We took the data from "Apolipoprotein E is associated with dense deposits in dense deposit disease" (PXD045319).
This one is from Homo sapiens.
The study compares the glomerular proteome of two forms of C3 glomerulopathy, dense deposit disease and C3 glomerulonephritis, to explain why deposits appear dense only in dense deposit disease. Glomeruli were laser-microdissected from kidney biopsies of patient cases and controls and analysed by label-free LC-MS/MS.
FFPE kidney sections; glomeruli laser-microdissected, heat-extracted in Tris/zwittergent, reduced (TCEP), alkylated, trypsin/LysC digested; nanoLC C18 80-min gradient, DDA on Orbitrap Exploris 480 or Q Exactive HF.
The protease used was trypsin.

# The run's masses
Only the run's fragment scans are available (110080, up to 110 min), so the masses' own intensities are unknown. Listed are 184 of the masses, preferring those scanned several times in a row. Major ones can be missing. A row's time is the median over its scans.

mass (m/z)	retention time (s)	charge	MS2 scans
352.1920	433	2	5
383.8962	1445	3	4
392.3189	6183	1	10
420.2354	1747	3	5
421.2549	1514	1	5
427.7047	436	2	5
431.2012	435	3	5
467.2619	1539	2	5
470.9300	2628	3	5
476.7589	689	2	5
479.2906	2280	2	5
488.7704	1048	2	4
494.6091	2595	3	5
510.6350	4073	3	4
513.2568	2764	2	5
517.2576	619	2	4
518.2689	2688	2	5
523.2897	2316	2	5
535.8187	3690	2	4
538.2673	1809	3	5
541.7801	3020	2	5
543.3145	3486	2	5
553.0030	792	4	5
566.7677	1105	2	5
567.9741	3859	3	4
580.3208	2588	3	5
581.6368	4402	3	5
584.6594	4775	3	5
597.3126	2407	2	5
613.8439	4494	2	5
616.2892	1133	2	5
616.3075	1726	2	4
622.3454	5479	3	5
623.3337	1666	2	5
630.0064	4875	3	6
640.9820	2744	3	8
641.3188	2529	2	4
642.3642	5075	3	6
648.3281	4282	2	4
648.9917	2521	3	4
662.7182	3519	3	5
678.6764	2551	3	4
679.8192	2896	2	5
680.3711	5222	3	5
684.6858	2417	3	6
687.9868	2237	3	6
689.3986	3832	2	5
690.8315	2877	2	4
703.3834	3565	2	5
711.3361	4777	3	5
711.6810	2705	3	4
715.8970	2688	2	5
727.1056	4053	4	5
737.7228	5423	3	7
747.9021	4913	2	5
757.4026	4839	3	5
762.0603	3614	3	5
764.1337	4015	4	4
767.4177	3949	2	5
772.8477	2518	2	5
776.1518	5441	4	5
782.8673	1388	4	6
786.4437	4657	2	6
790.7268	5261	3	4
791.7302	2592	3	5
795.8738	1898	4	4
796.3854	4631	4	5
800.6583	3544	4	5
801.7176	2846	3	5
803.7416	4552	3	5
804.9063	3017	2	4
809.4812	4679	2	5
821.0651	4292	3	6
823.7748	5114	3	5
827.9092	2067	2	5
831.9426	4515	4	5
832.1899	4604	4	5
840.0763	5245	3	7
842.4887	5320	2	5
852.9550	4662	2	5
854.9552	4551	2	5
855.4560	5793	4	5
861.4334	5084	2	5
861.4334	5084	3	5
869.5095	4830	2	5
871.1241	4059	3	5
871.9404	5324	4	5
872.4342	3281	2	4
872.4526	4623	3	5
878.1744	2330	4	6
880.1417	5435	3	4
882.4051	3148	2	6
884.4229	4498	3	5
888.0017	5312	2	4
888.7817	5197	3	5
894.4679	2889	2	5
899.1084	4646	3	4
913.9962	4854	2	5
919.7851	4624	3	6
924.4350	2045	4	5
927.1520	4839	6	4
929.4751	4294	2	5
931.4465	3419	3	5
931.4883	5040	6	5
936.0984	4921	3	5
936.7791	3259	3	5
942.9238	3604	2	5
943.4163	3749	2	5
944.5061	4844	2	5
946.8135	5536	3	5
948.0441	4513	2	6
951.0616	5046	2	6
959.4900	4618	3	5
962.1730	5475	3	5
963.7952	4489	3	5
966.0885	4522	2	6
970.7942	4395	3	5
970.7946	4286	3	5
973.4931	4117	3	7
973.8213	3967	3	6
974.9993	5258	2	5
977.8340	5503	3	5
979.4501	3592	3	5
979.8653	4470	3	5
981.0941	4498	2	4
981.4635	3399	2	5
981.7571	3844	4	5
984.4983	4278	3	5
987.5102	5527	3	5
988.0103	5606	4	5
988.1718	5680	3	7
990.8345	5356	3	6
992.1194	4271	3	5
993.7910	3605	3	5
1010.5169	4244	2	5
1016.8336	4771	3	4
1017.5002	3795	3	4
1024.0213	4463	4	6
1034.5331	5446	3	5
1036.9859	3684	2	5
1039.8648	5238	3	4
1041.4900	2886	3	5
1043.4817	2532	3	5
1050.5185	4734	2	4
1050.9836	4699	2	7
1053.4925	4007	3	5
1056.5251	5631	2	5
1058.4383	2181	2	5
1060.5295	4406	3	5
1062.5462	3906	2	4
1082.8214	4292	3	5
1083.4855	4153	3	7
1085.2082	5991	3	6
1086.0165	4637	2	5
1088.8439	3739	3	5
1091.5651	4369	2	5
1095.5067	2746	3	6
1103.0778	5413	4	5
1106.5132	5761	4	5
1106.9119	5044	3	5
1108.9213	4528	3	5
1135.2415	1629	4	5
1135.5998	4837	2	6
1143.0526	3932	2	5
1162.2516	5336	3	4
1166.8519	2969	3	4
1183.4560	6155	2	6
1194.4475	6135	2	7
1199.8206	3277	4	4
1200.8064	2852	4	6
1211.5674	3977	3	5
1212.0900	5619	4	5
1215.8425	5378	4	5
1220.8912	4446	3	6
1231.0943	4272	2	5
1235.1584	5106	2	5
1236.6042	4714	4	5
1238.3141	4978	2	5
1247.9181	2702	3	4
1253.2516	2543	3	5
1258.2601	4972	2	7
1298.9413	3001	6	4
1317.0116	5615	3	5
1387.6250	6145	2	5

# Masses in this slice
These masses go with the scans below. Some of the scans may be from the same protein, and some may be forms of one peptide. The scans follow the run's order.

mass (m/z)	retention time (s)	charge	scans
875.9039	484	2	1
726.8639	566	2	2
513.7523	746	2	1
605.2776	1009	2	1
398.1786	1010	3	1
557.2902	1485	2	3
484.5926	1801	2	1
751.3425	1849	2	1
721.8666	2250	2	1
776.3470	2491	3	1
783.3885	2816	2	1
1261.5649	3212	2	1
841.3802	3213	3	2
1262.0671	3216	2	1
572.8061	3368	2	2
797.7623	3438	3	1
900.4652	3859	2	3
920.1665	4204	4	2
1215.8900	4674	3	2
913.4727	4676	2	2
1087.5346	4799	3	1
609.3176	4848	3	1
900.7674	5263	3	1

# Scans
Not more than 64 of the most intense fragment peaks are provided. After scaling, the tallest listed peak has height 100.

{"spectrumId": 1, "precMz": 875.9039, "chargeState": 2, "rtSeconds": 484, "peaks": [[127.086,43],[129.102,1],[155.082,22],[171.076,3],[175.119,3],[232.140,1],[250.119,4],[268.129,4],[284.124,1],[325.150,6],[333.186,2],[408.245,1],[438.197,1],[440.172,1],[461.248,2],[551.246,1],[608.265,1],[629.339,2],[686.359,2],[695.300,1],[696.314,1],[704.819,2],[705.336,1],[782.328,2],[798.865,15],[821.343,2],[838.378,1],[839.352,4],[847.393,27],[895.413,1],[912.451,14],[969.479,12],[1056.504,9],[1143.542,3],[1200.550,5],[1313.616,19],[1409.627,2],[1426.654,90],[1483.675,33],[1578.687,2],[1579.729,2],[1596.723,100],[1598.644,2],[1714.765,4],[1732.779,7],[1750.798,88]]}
Fragment matches:
y1+: 175.119
y2+: 232.140
y3+: 333.186
y5+: 461.248
y7+: 629.339
y8+: 686.359
y10+: 912.451
y11+: 969.479
y12+: 1056.504
y13+: 1143.542
y14+: 1200.550
y15+: 1313.616
y16+: 1426.654
y17+: 1483.675
y18+: 1596.723
y18++: 798.865
y19++: 847.393
b2+: 155.082
b3+: 268.129
b4+: 325.150
b5+: 438.197
b6+: 551.246
b7+: 608.265
b8+: 695.300
b9+: 782.328
b10+: 839.352
y16-NH3+: 1409.627
y16-H2O++: 704.819
y19-H2O++: 838.378
b3-H2O+: 250.119
b10-H2O+: 821.343
a2+: 127.086
prec+: 1750.798
int. P(ox)G: 171.076
int. P(ox)GP(ox): 284.124
Call: GPP(ox)GP(ox)P(ox)GSSGP(ox)P(ox)GPAGATGR (very likely, 90%)
Protein: Collagen alpha-4(IV) chain (COL4A4, P53420)

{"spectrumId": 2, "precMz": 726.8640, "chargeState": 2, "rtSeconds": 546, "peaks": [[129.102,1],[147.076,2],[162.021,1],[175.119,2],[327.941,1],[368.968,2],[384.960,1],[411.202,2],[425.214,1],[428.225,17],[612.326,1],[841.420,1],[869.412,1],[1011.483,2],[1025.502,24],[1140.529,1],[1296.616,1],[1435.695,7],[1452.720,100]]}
Fragment matches:
y1+: 175.119
y9+: 869.412
y11+: 1025.502
y12+: 1140.529
y14+: 1296.616
b4+: 428.225
b9+: 841.420
b11+: 1011.483
y4-NH3+: 425.214
b4-NH3+: 411.202
prec+: 1452.720
Call: RGVDGVP(ox)GSP(ox)GPP(ox)GR (likely, 65%)
Protein: Collagen alpha-4(IV) chain (COL4A4, P53420), if the peptide is right

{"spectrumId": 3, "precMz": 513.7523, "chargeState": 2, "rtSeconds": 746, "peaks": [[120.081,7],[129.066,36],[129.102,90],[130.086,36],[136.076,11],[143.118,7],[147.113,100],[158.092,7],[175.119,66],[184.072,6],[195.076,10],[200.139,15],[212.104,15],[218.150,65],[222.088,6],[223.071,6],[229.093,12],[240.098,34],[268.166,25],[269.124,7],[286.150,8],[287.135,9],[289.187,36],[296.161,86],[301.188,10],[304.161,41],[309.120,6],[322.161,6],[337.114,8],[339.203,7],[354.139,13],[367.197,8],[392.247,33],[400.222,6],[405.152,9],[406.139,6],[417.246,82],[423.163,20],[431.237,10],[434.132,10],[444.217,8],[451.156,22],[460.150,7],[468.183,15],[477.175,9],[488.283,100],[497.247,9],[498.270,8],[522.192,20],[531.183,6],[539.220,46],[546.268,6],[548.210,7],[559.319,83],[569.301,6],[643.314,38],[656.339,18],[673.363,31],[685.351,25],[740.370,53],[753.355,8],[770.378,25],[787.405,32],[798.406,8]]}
Fragment matches:
y1+: 175.119
y2+: 304.161
y3+: 417.246
y4+: 488.283
y5+: 559.319
y6+: 673.363
y7+: 787.405
b2+: 240.098
b3+: 354.139
b4+: 468.183
b5+: 539.220
y1-NH3+: 158.092
y2-H2O+: 286.150
y2-NH3+: 287.135
y3-NH3+: 400.222
y6-NH3+: 656.339
y7-NH3+: 770.378
b2-H2O+: 222.088
b2-NH3+: 223.071
b3-NH3+: 337.114
b4-NH3+: 451.156
b5-NH3+: 522.192
a2+: 212.104
int. NN: 229.093
Call: (pyro)-QQNNAALER (near certain, 99%)
Protein: Chloride intracellular channel protein 5 (CLIC5, Q9NZA1)

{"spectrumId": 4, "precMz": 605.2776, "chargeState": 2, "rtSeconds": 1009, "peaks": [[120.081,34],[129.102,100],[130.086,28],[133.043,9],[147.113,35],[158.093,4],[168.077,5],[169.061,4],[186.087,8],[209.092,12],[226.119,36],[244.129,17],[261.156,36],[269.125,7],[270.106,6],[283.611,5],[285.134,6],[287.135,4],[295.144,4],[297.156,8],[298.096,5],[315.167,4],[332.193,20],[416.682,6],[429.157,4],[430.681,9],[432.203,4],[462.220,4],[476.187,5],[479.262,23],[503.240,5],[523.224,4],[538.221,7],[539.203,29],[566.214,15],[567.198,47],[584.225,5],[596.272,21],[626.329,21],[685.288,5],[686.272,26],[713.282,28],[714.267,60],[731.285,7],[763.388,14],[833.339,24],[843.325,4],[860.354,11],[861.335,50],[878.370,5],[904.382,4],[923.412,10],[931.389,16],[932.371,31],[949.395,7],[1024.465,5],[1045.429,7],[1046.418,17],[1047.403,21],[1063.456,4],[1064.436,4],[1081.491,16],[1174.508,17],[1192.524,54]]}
Fragment matches:
y1+: 147.113
y2+: 261.156
y3+: 332.193
y4+: 479.262
y5+: 626.329
y6+: 763.388
y7+: 923.412
y7++: 462.220
y8+: 1024.465
y9+: 1081.491
b2+: 186.087
b3+: 287.135
b5+: 584.225
b6+: 731.285
b7+: 878.370
b8+: 949.395
b9+: 1063.456
y1-H2O+: 129.102
y1-NH3+: 130.086
y2-NH3+: 244.129
y3-NH3+: 315.167
b2-H2O+: 168.077
b2-NH3+: 169.061
b3-H2O+: 269.125
b3-NH3+: 270.106
b4-H2O+: 429.157
b5-H2O+: 566.214
b5-NH3+: 567.198
b5-H2O++: 283.611
b6-H2O+: 713.282
b6-NH3+: 714.267
b7-H2O+: 860.354
b7-NH3+: 861.335
b7-H2O++: 430.681
b8-H2O+: 931.389
b8-NH3+: 932.371
b9-H2O+: 1045.429
b9-NH3+: 1046.418
b9-H2O++: 523.224
a2+: 158.093
prec-H2O++: 596.272
int. HF: 285.134
int. FF: 295.144
int. C(cam)H: 298.096
int. HFF: 432.203
int. HFFA: 503.240
imm. F: 120.081
imm. C(cam): 133.043
Call: QGTC(cam)HFFANK (near certain, 99%)
Protein: Collagen alpha-4(IV) chain (COL4A4, P53420)

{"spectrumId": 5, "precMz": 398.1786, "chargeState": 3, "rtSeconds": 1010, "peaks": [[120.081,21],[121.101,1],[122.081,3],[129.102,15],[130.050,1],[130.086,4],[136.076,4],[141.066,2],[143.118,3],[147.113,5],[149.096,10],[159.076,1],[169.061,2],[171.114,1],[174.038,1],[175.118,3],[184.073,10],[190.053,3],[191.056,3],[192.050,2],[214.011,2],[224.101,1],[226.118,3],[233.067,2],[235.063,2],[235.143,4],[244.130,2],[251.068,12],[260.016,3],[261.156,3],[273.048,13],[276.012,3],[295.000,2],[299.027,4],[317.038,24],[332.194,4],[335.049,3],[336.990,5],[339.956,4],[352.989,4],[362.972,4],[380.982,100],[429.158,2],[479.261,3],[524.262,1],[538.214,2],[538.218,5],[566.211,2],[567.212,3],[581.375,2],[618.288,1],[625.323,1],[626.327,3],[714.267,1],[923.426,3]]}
Relative to scan 4, the neutral mass is about 17.03 Da lighter. The peaks in common include scan 4's y1+, y2+, y3+, y4+, y5+ and y7+. Moved by the same mass: that scan's b2+ to 169.061, b6+ to 714.267.
Fragment matches:
y1+: 147.113
y2+: 261.156
y3+: 332.194
y4+: 479.261
y5+: 626.327
y7+: 923.426
b2+: 169.061
b6+: 714.267
y1-H2O+: 129.102
y1-NH3+: 130.086
y2-NH3+: 244.130
a2+: 141.066
imm. F: 120.081
Call: (pyro)-QGTC(cam)HFFANK (near certain, 99%)
Protein: Collagen alpha-4(IV) chain (COL4A4, P53420)

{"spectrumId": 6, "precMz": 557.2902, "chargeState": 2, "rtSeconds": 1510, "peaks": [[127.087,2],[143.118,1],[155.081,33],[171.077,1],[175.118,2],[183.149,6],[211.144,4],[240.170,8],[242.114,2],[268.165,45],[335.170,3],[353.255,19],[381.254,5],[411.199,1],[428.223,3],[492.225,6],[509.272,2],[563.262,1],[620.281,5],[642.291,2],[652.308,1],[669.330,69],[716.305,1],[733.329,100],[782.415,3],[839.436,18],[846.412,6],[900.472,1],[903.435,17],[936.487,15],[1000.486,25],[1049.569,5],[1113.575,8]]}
Fragment matches:
y1+: 175.118
y4+: 492.225
y5+: 563.262
y6+: 620.281
y7+: 733.329
y8+: 846.412
y9+: 903.435
y10+: 1000.486
b2+: 211.144
b3+: 268.165
b4+: 381.254
y4-CH4SO+: 428.223
y7-CH4SO+: 669.330
y7-NH3+: 716.305
y8-CH4SO+: 782.415
y9-CH4SO+: 839.436
y10-CH4SO+: 936.487
a2+: 183.149
a3+: 240.170
a4+: 353.255
prec+: 1113.575
int. PG-CO: 127.087
int. PG: 155.081
int. P(ox)G: 171.077
int. P(ox)GA: 242.114
int. PGLP(ox)GA: 509.272
Call: IPGLP(ox)GAP(ox)GM(ox)R (likely, 75%)
Protein: Collagen alpha-4(IV) chain (COL4A4, P53420), if the peptide is right

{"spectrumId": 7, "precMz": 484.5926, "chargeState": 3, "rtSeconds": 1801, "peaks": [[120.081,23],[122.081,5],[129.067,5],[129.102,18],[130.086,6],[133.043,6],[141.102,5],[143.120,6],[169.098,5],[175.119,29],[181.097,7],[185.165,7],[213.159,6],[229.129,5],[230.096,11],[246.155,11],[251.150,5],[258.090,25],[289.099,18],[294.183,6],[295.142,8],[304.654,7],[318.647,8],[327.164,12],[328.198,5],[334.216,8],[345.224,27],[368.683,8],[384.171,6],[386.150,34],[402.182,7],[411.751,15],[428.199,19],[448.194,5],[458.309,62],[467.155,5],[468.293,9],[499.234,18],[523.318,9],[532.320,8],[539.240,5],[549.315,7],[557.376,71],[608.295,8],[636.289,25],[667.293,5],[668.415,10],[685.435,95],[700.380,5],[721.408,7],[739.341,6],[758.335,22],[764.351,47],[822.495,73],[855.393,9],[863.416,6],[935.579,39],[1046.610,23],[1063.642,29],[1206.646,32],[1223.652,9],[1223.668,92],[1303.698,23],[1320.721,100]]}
Fragment matches:
y1+: 175.119
y2+: 246.155
y3+: 345.224
y4+: 458.309
y5+: 557.376
y6+: 685.435
y7+: 822.495
y7++: 411.751
y8+: 935.579
y8++: 468.293
y9+: 1063.642
y9++: 532.320
y10+: 1223.668
y11+: 1320.721
b6++: 384.171
y2-NH3+: 229.129
y3-NH3+: 328.198
y6-NH3+: 668.415
y9-NH3+: 1046.610
y10-NH3+: 1206.646
y11-NH3+: 1303.698
int. VI-CO: 185.165
int. VI: 213.159
int. PC(cam)-CO: 230.096
int. LH: 251.150
int. PC(cam): 258.090
int. C(cam)Q: 289.099
int. PC(cam)Q: 386.150
int. C(cam)QL: 402.182
int. PC(cam)QL: 499.234
int. C(cam)QLH: 539.240
int. PC(cam)QLH: 636.289
int. PC(cam)QLHQ: 764.351
imm. C(cam): 133.043
Call: MPC(cam)QLHQVIVAR (near certain, 99%)
Protein: Calpain-2 catalytic subunit (CAPN2, P17655)

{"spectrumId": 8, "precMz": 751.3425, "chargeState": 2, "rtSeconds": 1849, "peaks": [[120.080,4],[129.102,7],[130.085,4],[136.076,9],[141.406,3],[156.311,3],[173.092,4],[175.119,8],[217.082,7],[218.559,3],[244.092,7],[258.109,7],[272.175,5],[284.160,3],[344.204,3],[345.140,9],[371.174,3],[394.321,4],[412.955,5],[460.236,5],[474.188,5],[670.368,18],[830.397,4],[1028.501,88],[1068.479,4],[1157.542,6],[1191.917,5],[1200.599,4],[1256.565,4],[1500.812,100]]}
Fragment matches:
y1+: 175.119
y2+: 272.175
y4+: 460.236
y6+: 670.368
y7+: 830.397
y9+: 1028.501
y10+: 1157.542
b2+: 217.082
b3+: 345.140
b4+: 474.188
int. DQ: 244.092
int. QE: 258.109
int. C(cam)PL: 371.174
Call: TDQEPTC(cam)PLGMPR (near certain, 99%)
Protein: Collagen alpha-4(IV) chain (COL4A4, P53420)

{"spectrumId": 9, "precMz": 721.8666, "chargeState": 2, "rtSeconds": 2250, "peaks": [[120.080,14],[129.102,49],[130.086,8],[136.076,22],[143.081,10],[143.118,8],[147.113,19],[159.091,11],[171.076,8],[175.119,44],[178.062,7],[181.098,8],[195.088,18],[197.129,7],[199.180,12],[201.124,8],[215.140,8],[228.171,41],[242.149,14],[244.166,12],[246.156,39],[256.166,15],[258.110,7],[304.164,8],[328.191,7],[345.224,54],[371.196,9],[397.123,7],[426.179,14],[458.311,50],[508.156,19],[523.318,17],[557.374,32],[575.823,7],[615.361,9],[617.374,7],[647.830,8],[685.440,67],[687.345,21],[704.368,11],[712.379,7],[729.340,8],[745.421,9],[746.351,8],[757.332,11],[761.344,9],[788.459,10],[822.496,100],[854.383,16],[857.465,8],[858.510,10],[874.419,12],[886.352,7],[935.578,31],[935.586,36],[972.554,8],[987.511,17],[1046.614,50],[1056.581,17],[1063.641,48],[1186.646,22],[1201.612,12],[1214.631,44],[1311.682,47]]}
Compared with scan 7, this peptide measures about 9.04 Da lighter. The peaks in common include that scan's y2+, y3+, y4+, y5+, y6+, y7+, y8+ and y9+. Moved by the same mass: that scan's y10+ to 1214.631, y11+ to 1311.682.
Fragment matches:
y1+: 175.119
y2+: 246.156
y3+: 345.224
y4+: 458.311
y5+: 557.374
y6+: 685.440
y7+: 822.496
y8+: 935.578
y9+: 1063.641
y10+: 1214.631
y11+: 1311.682
b4+: 508.156
b7+: 886.352
y9-NH3+: 1046.614
y11-NH3++: 647.830
int. QL: 242.149
Call: MPC(triox)QLHQVIVAR (very likely, 90%)
Protein: Calpain-2 catalytic subunit (CAPN2, P17655)

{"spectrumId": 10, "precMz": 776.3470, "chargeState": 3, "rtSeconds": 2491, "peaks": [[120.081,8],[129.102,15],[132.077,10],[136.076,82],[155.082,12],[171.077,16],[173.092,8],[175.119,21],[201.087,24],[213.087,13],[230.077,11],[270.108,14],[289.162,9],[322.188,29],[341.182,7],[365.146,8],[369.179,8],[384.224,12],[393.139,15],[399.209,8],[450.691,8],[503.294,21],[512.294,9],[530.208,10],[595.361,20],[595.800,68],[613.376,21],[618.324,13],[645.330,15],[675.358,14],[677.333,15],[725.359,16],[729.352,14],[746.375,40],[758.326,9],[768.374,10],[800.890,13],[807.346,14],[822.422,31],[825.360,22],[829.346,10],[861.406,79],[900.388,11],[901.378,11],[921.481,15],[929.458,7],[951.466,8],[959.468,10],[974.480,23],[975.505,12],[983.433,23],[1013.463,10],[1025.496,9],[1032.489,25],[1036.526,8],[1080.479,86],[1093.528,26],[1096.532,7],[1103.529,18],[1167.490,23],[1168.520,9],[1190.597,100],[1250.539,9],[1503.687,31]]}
Fragment matches:
y1+: 175.119
y2+: 322.188
y8+: 983.433
y9+: 1080.479
b10+: 829.346
b11+: 900.388
b12+: 1013.463
imm. F: 120.081
Call: TGAGDQGGGQALM(ox)SPGSC(cam)LEDFR (very likely, 85%)
Protein: Collagen alpha-4(IV) chain (COL4A4, P53420)

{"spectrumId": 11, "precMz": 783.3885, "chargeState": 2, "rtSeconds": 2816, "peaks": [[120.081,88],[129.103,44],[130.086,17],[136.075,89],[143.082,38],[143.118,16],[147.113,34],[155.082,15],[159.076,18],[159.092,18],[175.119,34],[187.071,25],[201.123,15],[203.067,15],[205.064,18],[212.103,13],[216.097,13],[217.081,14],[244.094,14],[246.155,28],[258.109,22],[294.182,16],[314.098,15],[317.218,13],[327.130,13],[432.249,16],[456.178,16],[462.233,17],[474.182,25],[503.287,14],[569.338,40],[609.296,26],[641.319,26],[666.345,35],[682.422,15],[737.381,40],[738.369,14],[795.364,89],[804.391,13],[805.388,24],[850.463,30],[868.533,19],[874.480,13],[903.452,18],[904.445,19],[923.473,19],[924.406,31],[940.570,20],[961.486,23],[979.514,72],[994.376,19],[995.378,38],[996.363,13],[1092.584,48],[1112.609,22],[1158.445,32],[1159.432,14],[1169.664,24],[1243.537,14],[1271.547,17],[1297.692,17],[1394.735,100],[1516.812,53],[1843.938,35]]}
Fragment matches:
y1+: 147.113
y3+: 317.218
y4+: 432.249
y5+: 503.287
y6+: 666.345
y7+: 737.381
y8+: 850.463
y9+: 979.514
y10+: 1092.584
b2+: 143.082
b3+: 258.109
b5+: 474.182
y1-H2O+: 129.103
y1-NH3+: 130.086
y2-NH3+: 201.123
y9-H2O+: 961.486
b4-H2O+: 327.130
b5-H2O+: 456.178
imm. Y: 136.075
Call: AADSEIELAYADVAK (near certain, 99%)
Protein: Chloride intracellular channel protein 5 (CLIC5, Q9NZA1)

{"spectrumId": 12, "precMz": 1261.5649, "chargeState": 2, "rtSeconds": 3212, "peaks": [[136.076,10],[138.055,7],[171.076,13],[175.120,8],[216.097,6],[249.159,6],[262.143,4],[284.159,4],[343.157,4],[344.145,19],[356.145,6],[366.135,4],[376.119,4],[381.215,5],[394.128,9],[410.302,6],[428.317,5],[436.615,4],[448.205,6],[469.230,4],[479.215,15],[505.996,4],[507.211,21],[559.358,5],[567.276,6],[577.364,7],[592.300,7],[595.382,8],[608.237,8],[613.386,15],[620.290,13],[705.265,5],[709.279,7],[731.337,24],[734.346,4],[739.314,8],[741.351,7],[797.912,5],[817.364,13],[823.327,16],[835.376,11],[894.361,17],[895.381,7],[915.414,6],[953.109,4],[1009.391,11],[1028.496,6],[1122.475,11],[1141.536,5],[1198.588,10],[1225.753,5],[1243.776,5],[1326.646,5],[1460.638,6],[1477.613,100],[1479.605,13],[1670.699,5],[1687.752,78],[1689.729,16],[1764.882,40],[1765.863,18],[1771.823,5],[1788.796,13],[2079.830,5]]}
Fragment matches:
y2+: 262.143
y4+: 448.205
y5+: 608.237
y6+: 709.279
y7+: 823.327
y8+: 894.361
y9+: 1009.391
y10+: 1122.475
y13+: 1477.613
y13++: 739.314
y15+: 1687.752
y16+: 1788.796
b3+: 344.145
b4+: 507.211
b5+: 620.290
b6+: 734.346
b7+: 835.376
b7-H2O+: 817.364
b8-NH3+: 915.414
b9-NH3+: 1028.496
a4+: 479.215
a5+: 592.300
int. NT: 216.097
int. PEE: 356.145
int. DDY: 394.128
int. LPEE: 469.230
imm. Y: 136.076
Call: LDDYLNTPLPEEIDANTC(cam)GEDK (near certain, 99%)
Protein: Chloride intracellular channel protein 5 (CLIC5, Q9NZA1)

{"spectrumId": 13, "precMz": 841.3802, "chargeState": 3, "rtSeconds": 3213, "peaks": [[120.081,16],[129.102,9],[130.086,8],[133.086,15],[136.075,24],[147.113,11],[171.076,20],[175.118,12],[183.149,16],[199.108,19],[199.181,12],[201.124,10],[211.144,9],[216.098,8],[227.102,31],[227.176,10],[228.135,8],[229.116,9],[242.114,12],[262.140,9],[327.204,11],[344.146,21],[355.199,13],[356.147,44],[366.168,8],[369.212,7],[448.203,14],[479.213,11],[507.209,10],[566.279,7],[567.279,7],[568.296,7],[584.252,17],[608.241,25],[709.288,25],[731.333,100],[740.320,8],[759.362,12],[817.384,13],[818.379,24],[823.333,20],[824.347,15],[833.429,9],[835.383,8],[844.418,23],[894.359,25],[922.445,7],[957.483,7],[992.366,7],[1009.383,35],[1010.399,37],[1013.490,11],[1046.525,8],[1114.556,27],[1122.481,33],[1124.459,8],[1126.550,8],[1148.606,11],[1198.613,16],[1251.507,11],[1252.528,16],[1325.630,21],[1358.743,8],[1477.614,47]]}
The same neutral mass as scan 12, in a different charge state and at about the same time. The peaks in common include that scan's y4+, y5+, y6+, y7+, y8+, y9+, y10+ and y13+.
Fragment matches:
y1+: 147.113
y2+: 262.140
y4+: 448.203
y5+: 608.241
y6+: 709.288
y7+: 823.333
y8+: 894.359
y9+: 1009.383
y10+: 1122.481
y11+: 1251.507
y13+: 1477.614
b2+: 229.116
b3+: 344.146
b4+: 507.209
b7+: 835.383
y1-H2O+: 129.102
y1-NH3+: 130.086
y9-NH3+: 992.366
b7-H2O+: 817.384
a2+: 201.124
a4+: 479.213
int. PEE: 356.147
int. PLPEE: 566.279
imm. Y: 136.075
Call: LDDYLNTPLPEEIDANTC(cam)GEDK (near certain, 99%)
Protein: Chloride intracellular channel protein 5 (CLIC5, Q9NZA1)

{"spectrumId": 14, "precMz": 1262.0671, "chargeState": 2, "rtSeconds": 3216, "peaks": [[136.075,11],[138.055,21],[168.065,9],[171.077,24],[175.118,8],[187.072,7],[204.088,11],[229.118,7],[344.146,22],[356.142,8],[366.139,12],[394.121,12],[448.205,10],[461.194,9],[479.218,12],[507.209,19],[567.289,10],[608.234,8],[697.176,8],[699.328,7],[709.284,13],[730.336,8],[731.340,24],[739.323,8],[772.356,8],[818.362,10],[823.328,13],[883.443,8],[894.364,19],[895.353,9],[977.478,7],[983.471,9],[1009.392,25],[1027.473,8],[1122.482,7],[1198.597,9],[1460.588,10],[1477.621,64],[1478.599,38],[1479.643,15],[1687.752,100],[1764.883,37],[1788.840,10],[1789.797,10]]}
Fragment matches:
y4+: 448.205
y5+: 608.234
y6+: 709.284
y7+: 823.328
y8+: 894.364
y9+: 1009.392
y10+: 1122.482
y13+: 1477.621
y15+: 1687.752
b2+: 229.118
b3+: 344.146
b4+: 507.209
y13-NH3+: 1460.588
b7-NH3+: 818.362
a4+: 479.218
int. DA: 187.072
imm. Y: 136.075
Call: LDDYLNTPLPEEIDANTC(cam)GEDK via the M+1 peak (near certain, 98%)
Protein: Chloride intracellular channel protein 5 (CLIC5, Q9NZA1)

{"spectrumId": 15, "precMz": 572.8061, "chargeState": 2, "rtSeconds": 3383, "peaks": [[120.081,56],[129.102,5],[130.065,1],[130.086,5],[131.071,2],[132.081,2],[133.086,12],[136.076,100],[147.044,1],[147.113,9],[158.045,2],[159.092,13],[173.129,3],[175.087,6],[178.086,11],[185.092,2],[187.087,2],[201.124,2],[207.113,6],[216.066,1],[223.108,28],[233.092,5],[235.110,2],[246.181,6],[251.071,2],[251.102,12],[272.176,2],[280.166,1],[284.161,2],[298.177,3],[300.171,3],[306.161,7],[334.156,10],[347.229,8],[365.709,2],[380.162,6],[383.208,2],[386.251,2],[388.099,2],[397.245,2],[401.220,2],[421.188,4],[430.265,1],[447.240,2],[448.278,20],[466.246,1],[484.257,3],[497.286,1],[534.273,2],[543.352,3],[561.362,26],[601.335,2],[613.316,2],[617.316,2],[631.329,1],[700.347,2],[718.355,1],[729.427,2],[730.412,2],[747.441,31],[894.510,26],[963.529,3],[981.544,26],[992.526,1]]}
Fragment matches:
y1+: 147.113
y2+: 246.181
y3+: 347.229
y4+: 448.278
y5+: 561.362
y6+: 747.441
y7+: 894.510
y8+: 981.544
b2+: 251.102
y1-H2O+: 129.102
y1-NH3+: 130.086
y4-H2O+: 430.265
y5-H2O+: 543.352
y5-H2O++: 272.176
y6-H2O+: 729.427
y6-NH3+: 730.412
y6-NH3++: 365.709
y8-H2O+: 963.529
b2-H2O+: 233.092
b3-H2O+: 380.162
a2+: 223.108
int. TV-CO: 173.129
int. TV: 201.124
int. SF-CO: 207.113
int. SF: 235.110
int. WL: 300.171
int. FW-CO: 306.161
int. FW: 334.156
int. WLT-H2O: 383.208
int. WLT: 401.220
int. SFW: 421.188
int. FWL: 447.240
int. SFWL: 534.273
imm. F: 120.081
imm. Y: 136.076
imm. W: 159.092
Call: YSFWLTTVK (near certain, 99%)
Protein: Collagen alpha-4(IV) chain (COL4A4, P53420)

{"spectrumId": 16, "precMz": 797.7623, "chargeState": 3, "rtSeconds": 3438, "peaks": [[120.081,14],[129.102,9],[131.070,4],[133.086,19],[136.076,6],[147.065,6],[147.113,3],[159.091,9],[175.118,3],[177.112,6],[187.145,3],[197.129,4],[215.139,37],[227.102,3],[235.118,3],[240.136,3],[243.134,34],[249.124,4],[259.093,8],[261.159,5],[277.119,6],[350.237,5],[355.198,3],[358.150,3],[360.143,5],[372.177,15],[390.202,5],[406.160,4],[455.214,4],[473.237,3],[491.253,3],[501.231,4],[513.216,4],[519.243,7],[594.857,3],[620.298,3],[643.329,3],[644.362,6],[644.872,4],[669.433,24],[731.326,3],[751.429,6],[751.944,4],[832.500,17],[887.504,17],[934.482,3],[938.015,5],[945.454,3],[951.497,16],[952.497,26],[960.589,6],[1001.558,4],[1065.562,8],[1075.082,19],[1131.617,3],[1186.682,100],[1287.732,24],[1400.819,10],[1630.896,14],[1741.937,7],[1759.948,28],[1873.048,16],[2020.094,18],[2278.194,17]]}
Fragment matches:
y1+: 147.113
y6+: 669.433
y7+: 832.500
y8+: 960.589
y10+: 1186.682
y11+: 1287.732
y11++: 644.362
y12+: 1400.819
y13++: 751.429
y14+: 1630.896
y15+: 1759.948
y16+: 1873.048
y17+: 2020.094
y18++: 1075.082
y19+: 2278.194
b2+: 243.134
b3+: 372.177
b4+: 519.243
y1-H2O+: 129.102
y15-H2O+: 1741.937
y17-H2O++: 1001.558
b4-H2O+: 501.231
a2+: 215.139
a4+: 491.253
int. PE: 227.102
int. EF-CO: 249.124
int. EE: 259.093
int. FL: 261.159
int. EF: 277.119
int. PEK: 355.198
int. EET: 360.143
int. EFL: 390.202
int. EEF: 406.160
imm. F: 120.081
imm. Y: 136.076
Call: IEEFLEETLTPEKYPK(ac)LAAK (very likely, 85%)
Protein: Chloride intracellular channel protein 5 (CLIC5, Q9NZA1)

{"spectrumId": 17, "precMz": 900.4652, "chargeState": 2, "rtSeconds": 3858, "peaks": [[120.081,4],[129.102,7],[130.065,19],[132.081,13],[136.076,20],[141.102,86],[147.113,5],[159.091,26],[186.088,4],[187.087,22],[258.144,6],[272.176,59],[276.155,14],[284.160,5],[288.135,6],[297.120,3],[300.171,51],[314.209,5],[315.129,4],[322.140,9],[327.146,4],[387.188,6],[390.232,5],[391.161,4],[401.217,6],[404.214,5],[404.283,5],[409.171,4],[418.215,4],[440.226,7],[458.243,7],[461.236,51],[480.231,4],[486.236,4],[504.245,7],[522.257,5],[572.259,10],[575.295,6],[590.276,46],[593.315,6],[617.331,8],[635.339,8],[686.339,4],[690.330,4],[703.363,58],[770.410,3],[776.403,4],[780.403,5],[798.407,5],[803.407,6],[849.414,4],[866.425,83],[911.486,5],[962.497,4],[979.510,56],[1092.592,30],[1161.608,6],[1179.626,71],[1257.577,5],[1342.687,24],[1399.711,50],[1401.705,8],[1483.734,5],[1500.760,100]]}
Fragment matches:
y1+: 147.113
y2+: 276.155
y3+: 404.214
y4+: 461.236
y5+: 590.276
y6+: 703.363
y7+: 866.425
y8+: 979.510
y9+: 1092.592
y10+: 1179.626
y11+: 1342.687
y12+: 1399.711
y13+: 1500.760
b2+: 300.171
b3+: 401.217
b4+: 458.243
y1-H2O+: 129.102
y2-H2O+: 258.144
y3-NH3+: 387.188
y6-NH3+: 686.339
y10-H2O+: 1161.608
y13-NH3+: 1483.734
b4-H2O+: 440.226
b6-H2O+: 690.330
b7-H2O+: 803.407
a2+: 272.176
int. GQ: 186.088
int. WT: 288.135
int. EGQ-H2O: 297.120
int. SLL: 314.209
int. EGQ: 315.129
int. TGY: 322.140
int. TGYS: 409.171
imm. Y: 136.076
imm. W: 159.091
Call: LWTGYSLLYLEGQEK (near certain, 99%)
Protein: Collagen alpha-4(IV) chain (COL4A4, P53420)

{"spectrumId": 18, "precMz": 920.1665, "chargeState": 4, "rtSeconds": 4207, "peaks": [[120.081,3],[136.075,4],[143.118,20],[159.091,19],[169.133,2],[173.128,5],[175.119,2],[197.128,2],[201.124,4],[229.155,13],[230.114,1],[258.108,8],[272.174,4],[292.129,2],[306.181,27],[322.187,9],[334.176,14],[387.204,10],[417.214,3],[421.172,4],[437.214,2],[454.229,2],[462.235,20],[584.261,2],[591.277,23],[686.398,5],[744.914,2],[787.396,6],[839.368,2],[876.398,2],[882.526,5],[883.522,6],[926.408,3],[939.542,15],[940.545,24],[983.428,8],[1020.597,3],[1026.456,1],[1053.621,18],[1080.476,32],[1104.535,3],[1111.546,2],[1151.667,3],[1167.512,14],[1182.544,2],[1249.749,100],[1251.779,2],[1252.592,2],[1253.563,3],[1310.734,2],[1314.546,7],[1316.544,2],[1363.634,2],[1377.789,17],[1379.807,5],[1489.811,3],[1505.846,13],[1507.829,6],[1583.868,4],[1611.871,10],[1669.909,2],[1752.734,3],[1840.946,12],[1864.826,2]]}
Relative to scan 10, the neutral mass is about 1350.62 Da heavier. Shared peaks include scan 10's y1+, y2+, y8+ and y9+.
Fragment matches:
y1+: 175.119
y2+: 322.187
y3+: 437.214
y6+: 839.368
y7+: 926.408
y8+: 983.428
y9+: 1080.476
y10+: 1167.512
y10++: 584.261
y11+: 1314.546
b2+: 201.124
b3+: 387.204
b20++: 1026.456
b23++: 1182.544
y12-CH4SO+: 1363.634
a2+: 173.128
int. TGA: 230.114
int. IGY: 334.176
imm. F: 120.081
imm. Y: 136.075
imm. W: 159.091
Call: SLWIGYSFLM(ox)HTGAGDQGGGQALM(ox)SPGSC(cam)LEDFR (very likely, 90%)
Protein: Collagen alpha-4(IV) chain (COL4A4, P53420)

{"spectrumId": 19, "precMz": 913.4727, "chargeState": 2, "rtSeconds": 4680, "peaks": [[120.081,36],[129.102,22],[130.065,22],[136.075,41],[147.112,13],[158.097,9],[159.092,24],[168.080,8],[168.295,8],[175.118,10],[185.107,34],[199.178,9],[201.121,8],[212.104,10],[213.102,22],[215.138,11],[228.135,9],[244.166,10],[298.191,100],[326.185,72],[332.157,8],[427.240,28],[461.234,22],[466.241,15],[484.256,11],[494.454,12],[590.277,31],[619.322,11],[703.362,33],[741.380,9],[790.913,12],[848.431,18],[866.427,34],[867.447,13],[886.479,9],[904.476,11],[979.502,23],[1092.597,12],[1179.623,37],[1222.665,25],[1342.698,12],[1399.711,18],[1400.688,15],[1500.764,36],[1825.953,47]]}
Against scan 17, this peptide measures about 26.02 Da heavier. Shared peaks include scan 17's y6+, y7+, y8+, y9+, y10+, y11+, y12+ and y13+. Moved by the same mass: that scan's b2+ to 326.185, b3+ to 427.240, b4+ to 484.256.
Fragment matches:
y1+: 147.112
y4+: 461.234
y5+: 590.277
y6+: 703.362
y7+: 866.427
y8+: 979.502
y9+: 1092.597
y10+: 1179.623
y11+: 1342.698
y12+: 1399.711
y13+: 1500.764
b2+: 326.185
b3+: 427.240
b4+: 484.256
y1-H2O+: 129.102
y7-H2O+: 848.431
b4-H2O+: 466.241
a2+: 298.191
prec-H2O++: 904.476
imm. Y: 136.075
imm. W: 159.092
Call: (+26)-LWTGYSLLYLEGQEK (likely, 80%)
Protein: Collagen alpha-4(IV) chain (COL4A4, P53420), if the peptide is right

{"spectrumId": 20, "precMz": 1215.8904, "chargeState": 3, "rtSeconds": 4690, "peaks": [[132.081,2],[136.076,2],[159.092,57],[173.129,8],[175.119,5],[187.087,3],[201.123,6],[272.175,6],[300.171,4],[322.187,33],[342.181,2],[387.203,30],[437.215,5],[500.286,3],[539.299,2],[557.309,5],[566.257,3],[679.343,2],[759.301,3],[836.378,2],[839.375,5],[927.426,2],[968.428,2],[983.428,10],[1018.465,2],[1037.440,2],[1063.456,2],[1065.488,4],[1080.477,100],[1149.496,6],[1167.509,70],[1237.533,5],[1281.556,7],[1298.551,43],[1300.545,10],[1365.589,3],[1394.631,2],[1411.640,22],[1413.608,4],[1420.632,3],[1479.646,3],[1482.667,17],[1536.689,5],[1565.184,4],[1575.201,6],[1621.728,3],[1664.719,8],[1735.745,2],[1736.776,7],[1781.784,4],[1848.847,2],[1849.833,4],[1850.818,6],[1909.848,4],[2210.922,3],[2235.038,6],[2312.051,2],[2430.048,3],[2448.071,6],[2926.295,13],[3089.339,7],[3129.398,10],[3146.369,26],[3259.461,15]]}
Against scan 18, the neutral mass is about 31.99 Da lighter. Recurring here: that scan's b3+, y1+, y2+, y3+, y6+, y8+, y9+ and y10+.
Fragment matches:
y1+: 175.119
y2+: 322.187
y3+: 437.215
y4+: 566.257
y5+: 679.343
y6+: 839.375
y8+: 983.428
y9+: 1080.477
y10+: 1167.509
y11+: 1298.551
y12+: 1411.640
y13+: 1482.667
y17+: 1781.784
y18+: 1909.848
y24+: 2448.071
y28+: 2926.295
y29+: 3089.339
y30+: 3146.369
y31+: 3259.461
b2+: 201.123
b3+: 387.203
b4+: 500.286
b5+: 557.309
b20++: 1018.465
b22+: 2235.038
y9-NH3+: 1063.456
y10-H2O+: 1149.496
y24-H2O+: 2430.048
y25-NH3++: 1281.556
y30-NH3++: 1565.184
y31-NH3++: 1621.728
b5-H2O+: 539.299
a2+: 173.129
int. LW-CO: 272.175
int. LW: 300.171
imm. Y: 136.076
imm. W: 159.092
Call: SLWIGYSFLMHTGAGDQGGGQALMSPGSC(cam)LEDFR (near certain, 99%)
Protein: Collagen alpha-4(IV) chain (COL4A4, P53420)

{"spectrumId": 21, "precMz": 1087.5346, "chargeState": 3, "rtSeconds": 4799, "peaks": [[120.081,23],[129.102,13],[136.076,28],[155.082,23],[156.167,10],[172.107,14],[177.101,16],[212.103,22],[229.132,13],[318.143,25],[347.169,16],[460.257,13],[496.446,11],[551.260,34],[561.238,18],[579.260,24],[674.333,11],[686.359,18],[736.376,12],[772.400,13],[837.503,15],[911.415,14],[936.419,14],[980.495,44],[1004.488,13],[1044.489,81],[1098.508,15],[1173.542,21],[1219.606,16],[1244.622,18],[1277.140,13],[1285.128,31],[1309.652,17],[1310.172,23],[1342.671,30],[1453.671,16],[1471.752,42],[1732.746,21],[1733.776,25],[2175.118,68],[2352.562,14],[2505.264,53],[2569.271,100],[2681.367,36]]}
Fragment matches:
y6+: 686.359
y9+: 1044.489
y10+: 1173.542
y15+: 1732.746
y23+: 2569.271
y23++: 1285.128
b6+: 579.260
b19++: 980.495
y13-CH4SO+: 1453.671
y21-NH3++: 1219.606
b6-H2O+: 561.238
b7-H2O+: 674.333
a2+: 177.101
a6+: 551.260
int. GP: 155.082
int. GPG: 212.103
int. PGY: 318.143
imm. F: 120.081
imm. Y: 136.076
Call: GFGPGYLGGFLLVLHSQTDQEPTC(cam)PLGM(ox)PR (toss-up, 60%)
Protein: Collagen alpha-4(IV) chain (COL4A4, P53420), if the peptide is right

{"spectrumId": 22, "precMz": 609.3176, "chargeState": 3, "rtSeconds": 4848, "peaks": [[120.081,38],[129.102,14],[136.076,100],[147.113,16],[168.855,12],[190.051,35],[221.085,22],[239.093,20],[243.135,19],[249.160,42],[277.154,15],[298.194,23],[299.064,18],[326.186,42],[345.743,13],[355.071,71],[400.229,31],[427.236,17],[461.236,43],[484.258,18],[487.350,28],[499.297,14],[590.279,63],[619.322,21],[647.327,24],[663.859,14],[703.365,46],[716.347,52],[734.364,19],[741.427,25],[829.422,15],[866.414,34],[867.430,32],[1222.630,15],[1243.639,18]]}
Against scan 17, the neutral mass is about 26.02 Da heavier. Recurring here: scan 17's y1+, y4+, y5+, y6+ and y7+. Shifted by that mass: scan 17's b2+ to 326.186, b3+ to 427.236, b4+ to 484.258.
Fragment matches:
y1+: 147.113
y4+: 461.236
y5+: 590.279
y6+: 703.365
y7+: 866.414
b2+: 326.186
b3+: 427.236
b4+: 484.258
b5+: 647.327
b6+: 734.364
y1-H2O+: 129.102
b6-H2O+: 716.347
b7-H2O+: 829.422
a2+: 298.194
a5+: 619.322
int. LE: 243.135
int. LY-CO: 249.160
int. LY: 277.154
imm. Y: 136.076
Call: (+26)-LWTGYSLLYLEGQEK (very likely, 90%)
Protein: Collagen alpha-4(IV) chain (COL4A4, P53420)

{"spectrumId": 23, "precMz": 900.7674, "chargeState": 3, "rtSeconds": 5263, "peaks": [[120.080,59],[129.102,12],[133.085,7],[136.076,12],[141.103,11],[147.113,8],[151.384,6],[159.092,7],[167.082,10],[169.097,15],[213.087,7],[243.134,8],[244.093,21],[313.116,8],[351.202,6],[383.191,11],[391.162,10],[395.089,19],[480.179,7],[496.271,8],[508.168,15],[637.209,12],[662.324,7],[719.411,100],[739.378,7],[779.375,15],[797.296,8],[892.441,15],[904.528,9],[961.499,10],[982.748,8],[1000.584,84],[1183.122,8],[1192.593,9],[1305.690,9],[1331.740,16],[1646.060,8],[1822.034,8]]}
Fragment matches:
y1+: 147.113
y3+: 351.202
y7+: 719.411
y10+: 1000.584
y13+: 1331.740
b2+: 244.093
b3+: 395.089
b4+: 508.168
b5+: 637.209
y1-H2O+: 129.102
a4+: 480.179
int. PA-CO: 141.103
int. PA: 169.097
int. DP: 213.087
int. LE: 243.134
int. FQD: 391.162
imm. F: 120.080
Call: NEC(triox)LEAGTLFQDPSFPAIPSALGFK (toss-up, 40%)
Protein: Calpain-2 catalytic subunit (CAPN2, P17655), if the peptide is right

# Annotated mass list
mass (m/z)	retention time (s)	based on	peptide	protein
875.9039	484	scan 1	GPP(ox)GP(ox)P(ox)GSSGP(ox)P(ox)GPAGATGR	COL4A4
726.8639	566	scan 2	RGVDGVP(ox)GSP(ox)GPP(ox)GR (uncertain)	COL4A4, if the peptide is right
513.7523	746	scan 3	(pyro)-QQNNAALER	CLIC5
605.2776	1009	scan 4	QGTC(cam)HFFANK	COL4A4
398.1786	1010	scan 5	(pyro)-QGTC(cam)HFFANK	COL4A4
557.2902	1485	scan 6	IPGLP(ox)GAP(ox)GM(ox)R (uncertain)	COL4A4, if the peptide is right
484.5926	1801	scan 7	MPC(cam)QLHQVIVAR	CAPN2
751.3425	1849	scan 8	TDQEPTC(cam)PLGMPR	COL4A4
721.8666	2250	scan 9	MPC(triox)QLHQVIVAR	CAPN2
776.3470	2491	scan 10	TGAGDQGGGQALM(ox)SPGSC(cam)LEDFR	COL4A4
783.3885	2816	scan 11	AADSEIELAYADVAK	CLIC5
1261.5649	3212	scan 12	LDDYLNTPLPEEIDANTC(cam)GEDK	CLIC5
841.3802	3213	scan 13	LDDYLNTPLPEEIDANTC(cam)GEDK	CLIC5
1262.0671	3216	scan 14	LDDYLNTPLPEEIDANTC(cam)GEDK via the M+1 peak	CLIC5
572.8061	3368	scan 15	YSFWLTTVK	COL4A4
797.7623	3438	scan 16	IEEFLEETLTPEKYPK(ac)LAAK	CLIC5
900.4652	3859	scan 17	LWTGYSLLYLEGQEK	COL4A4
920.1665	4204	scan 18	SLWIGYSFLM(ox)HTGAGDQGGGQALM(ox)SPGSC(cam)LEDFR	COL4A4
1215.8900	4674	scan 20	SLWIGYSFLMHTGAGDQGGGQALMSPGSC(cam)LEDFR	COL4A4
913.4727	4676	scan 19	(+26)-LWTGYSLLYLEGQEK (uncertain)	COL4A4, if the peptide is right
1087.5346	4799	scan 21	GFGPGYLGGFLLVLHSQTDQEPTC(cam)PLGM(ox)PR (uncertain)	COL4A4, if the peptide is right
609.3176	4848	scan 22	(+26)-LWTGYSLLYLEGQEK	COL4A4
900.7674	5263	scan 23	NEC(triox)LEAGTLFQDPSFPAIPSALGFK (only a guess)	CAPN2, if the peptide is right

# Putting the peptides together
- Scans 1, 4, 5, 8, 10, 15, 17, 18, 20 and 22: 7 peptides of Collagen alpha-4(IV) chain (COL4A4, P53420). These scans cover residues 1230-1249, 1474-1501, 1594-1627 and 1638-1656 of its 1690 residues. Scans 2, 6, 19 and 21 may belong here too.
- Scans 3, 11, 12, 13, 14 and 16: 4 peptides of Chloride intracellular channel protein 5 (CLIC5, Q9NZA1). These scans cover residues 247-266, 290-298, 307-328 and 391-405 of its 410 residues.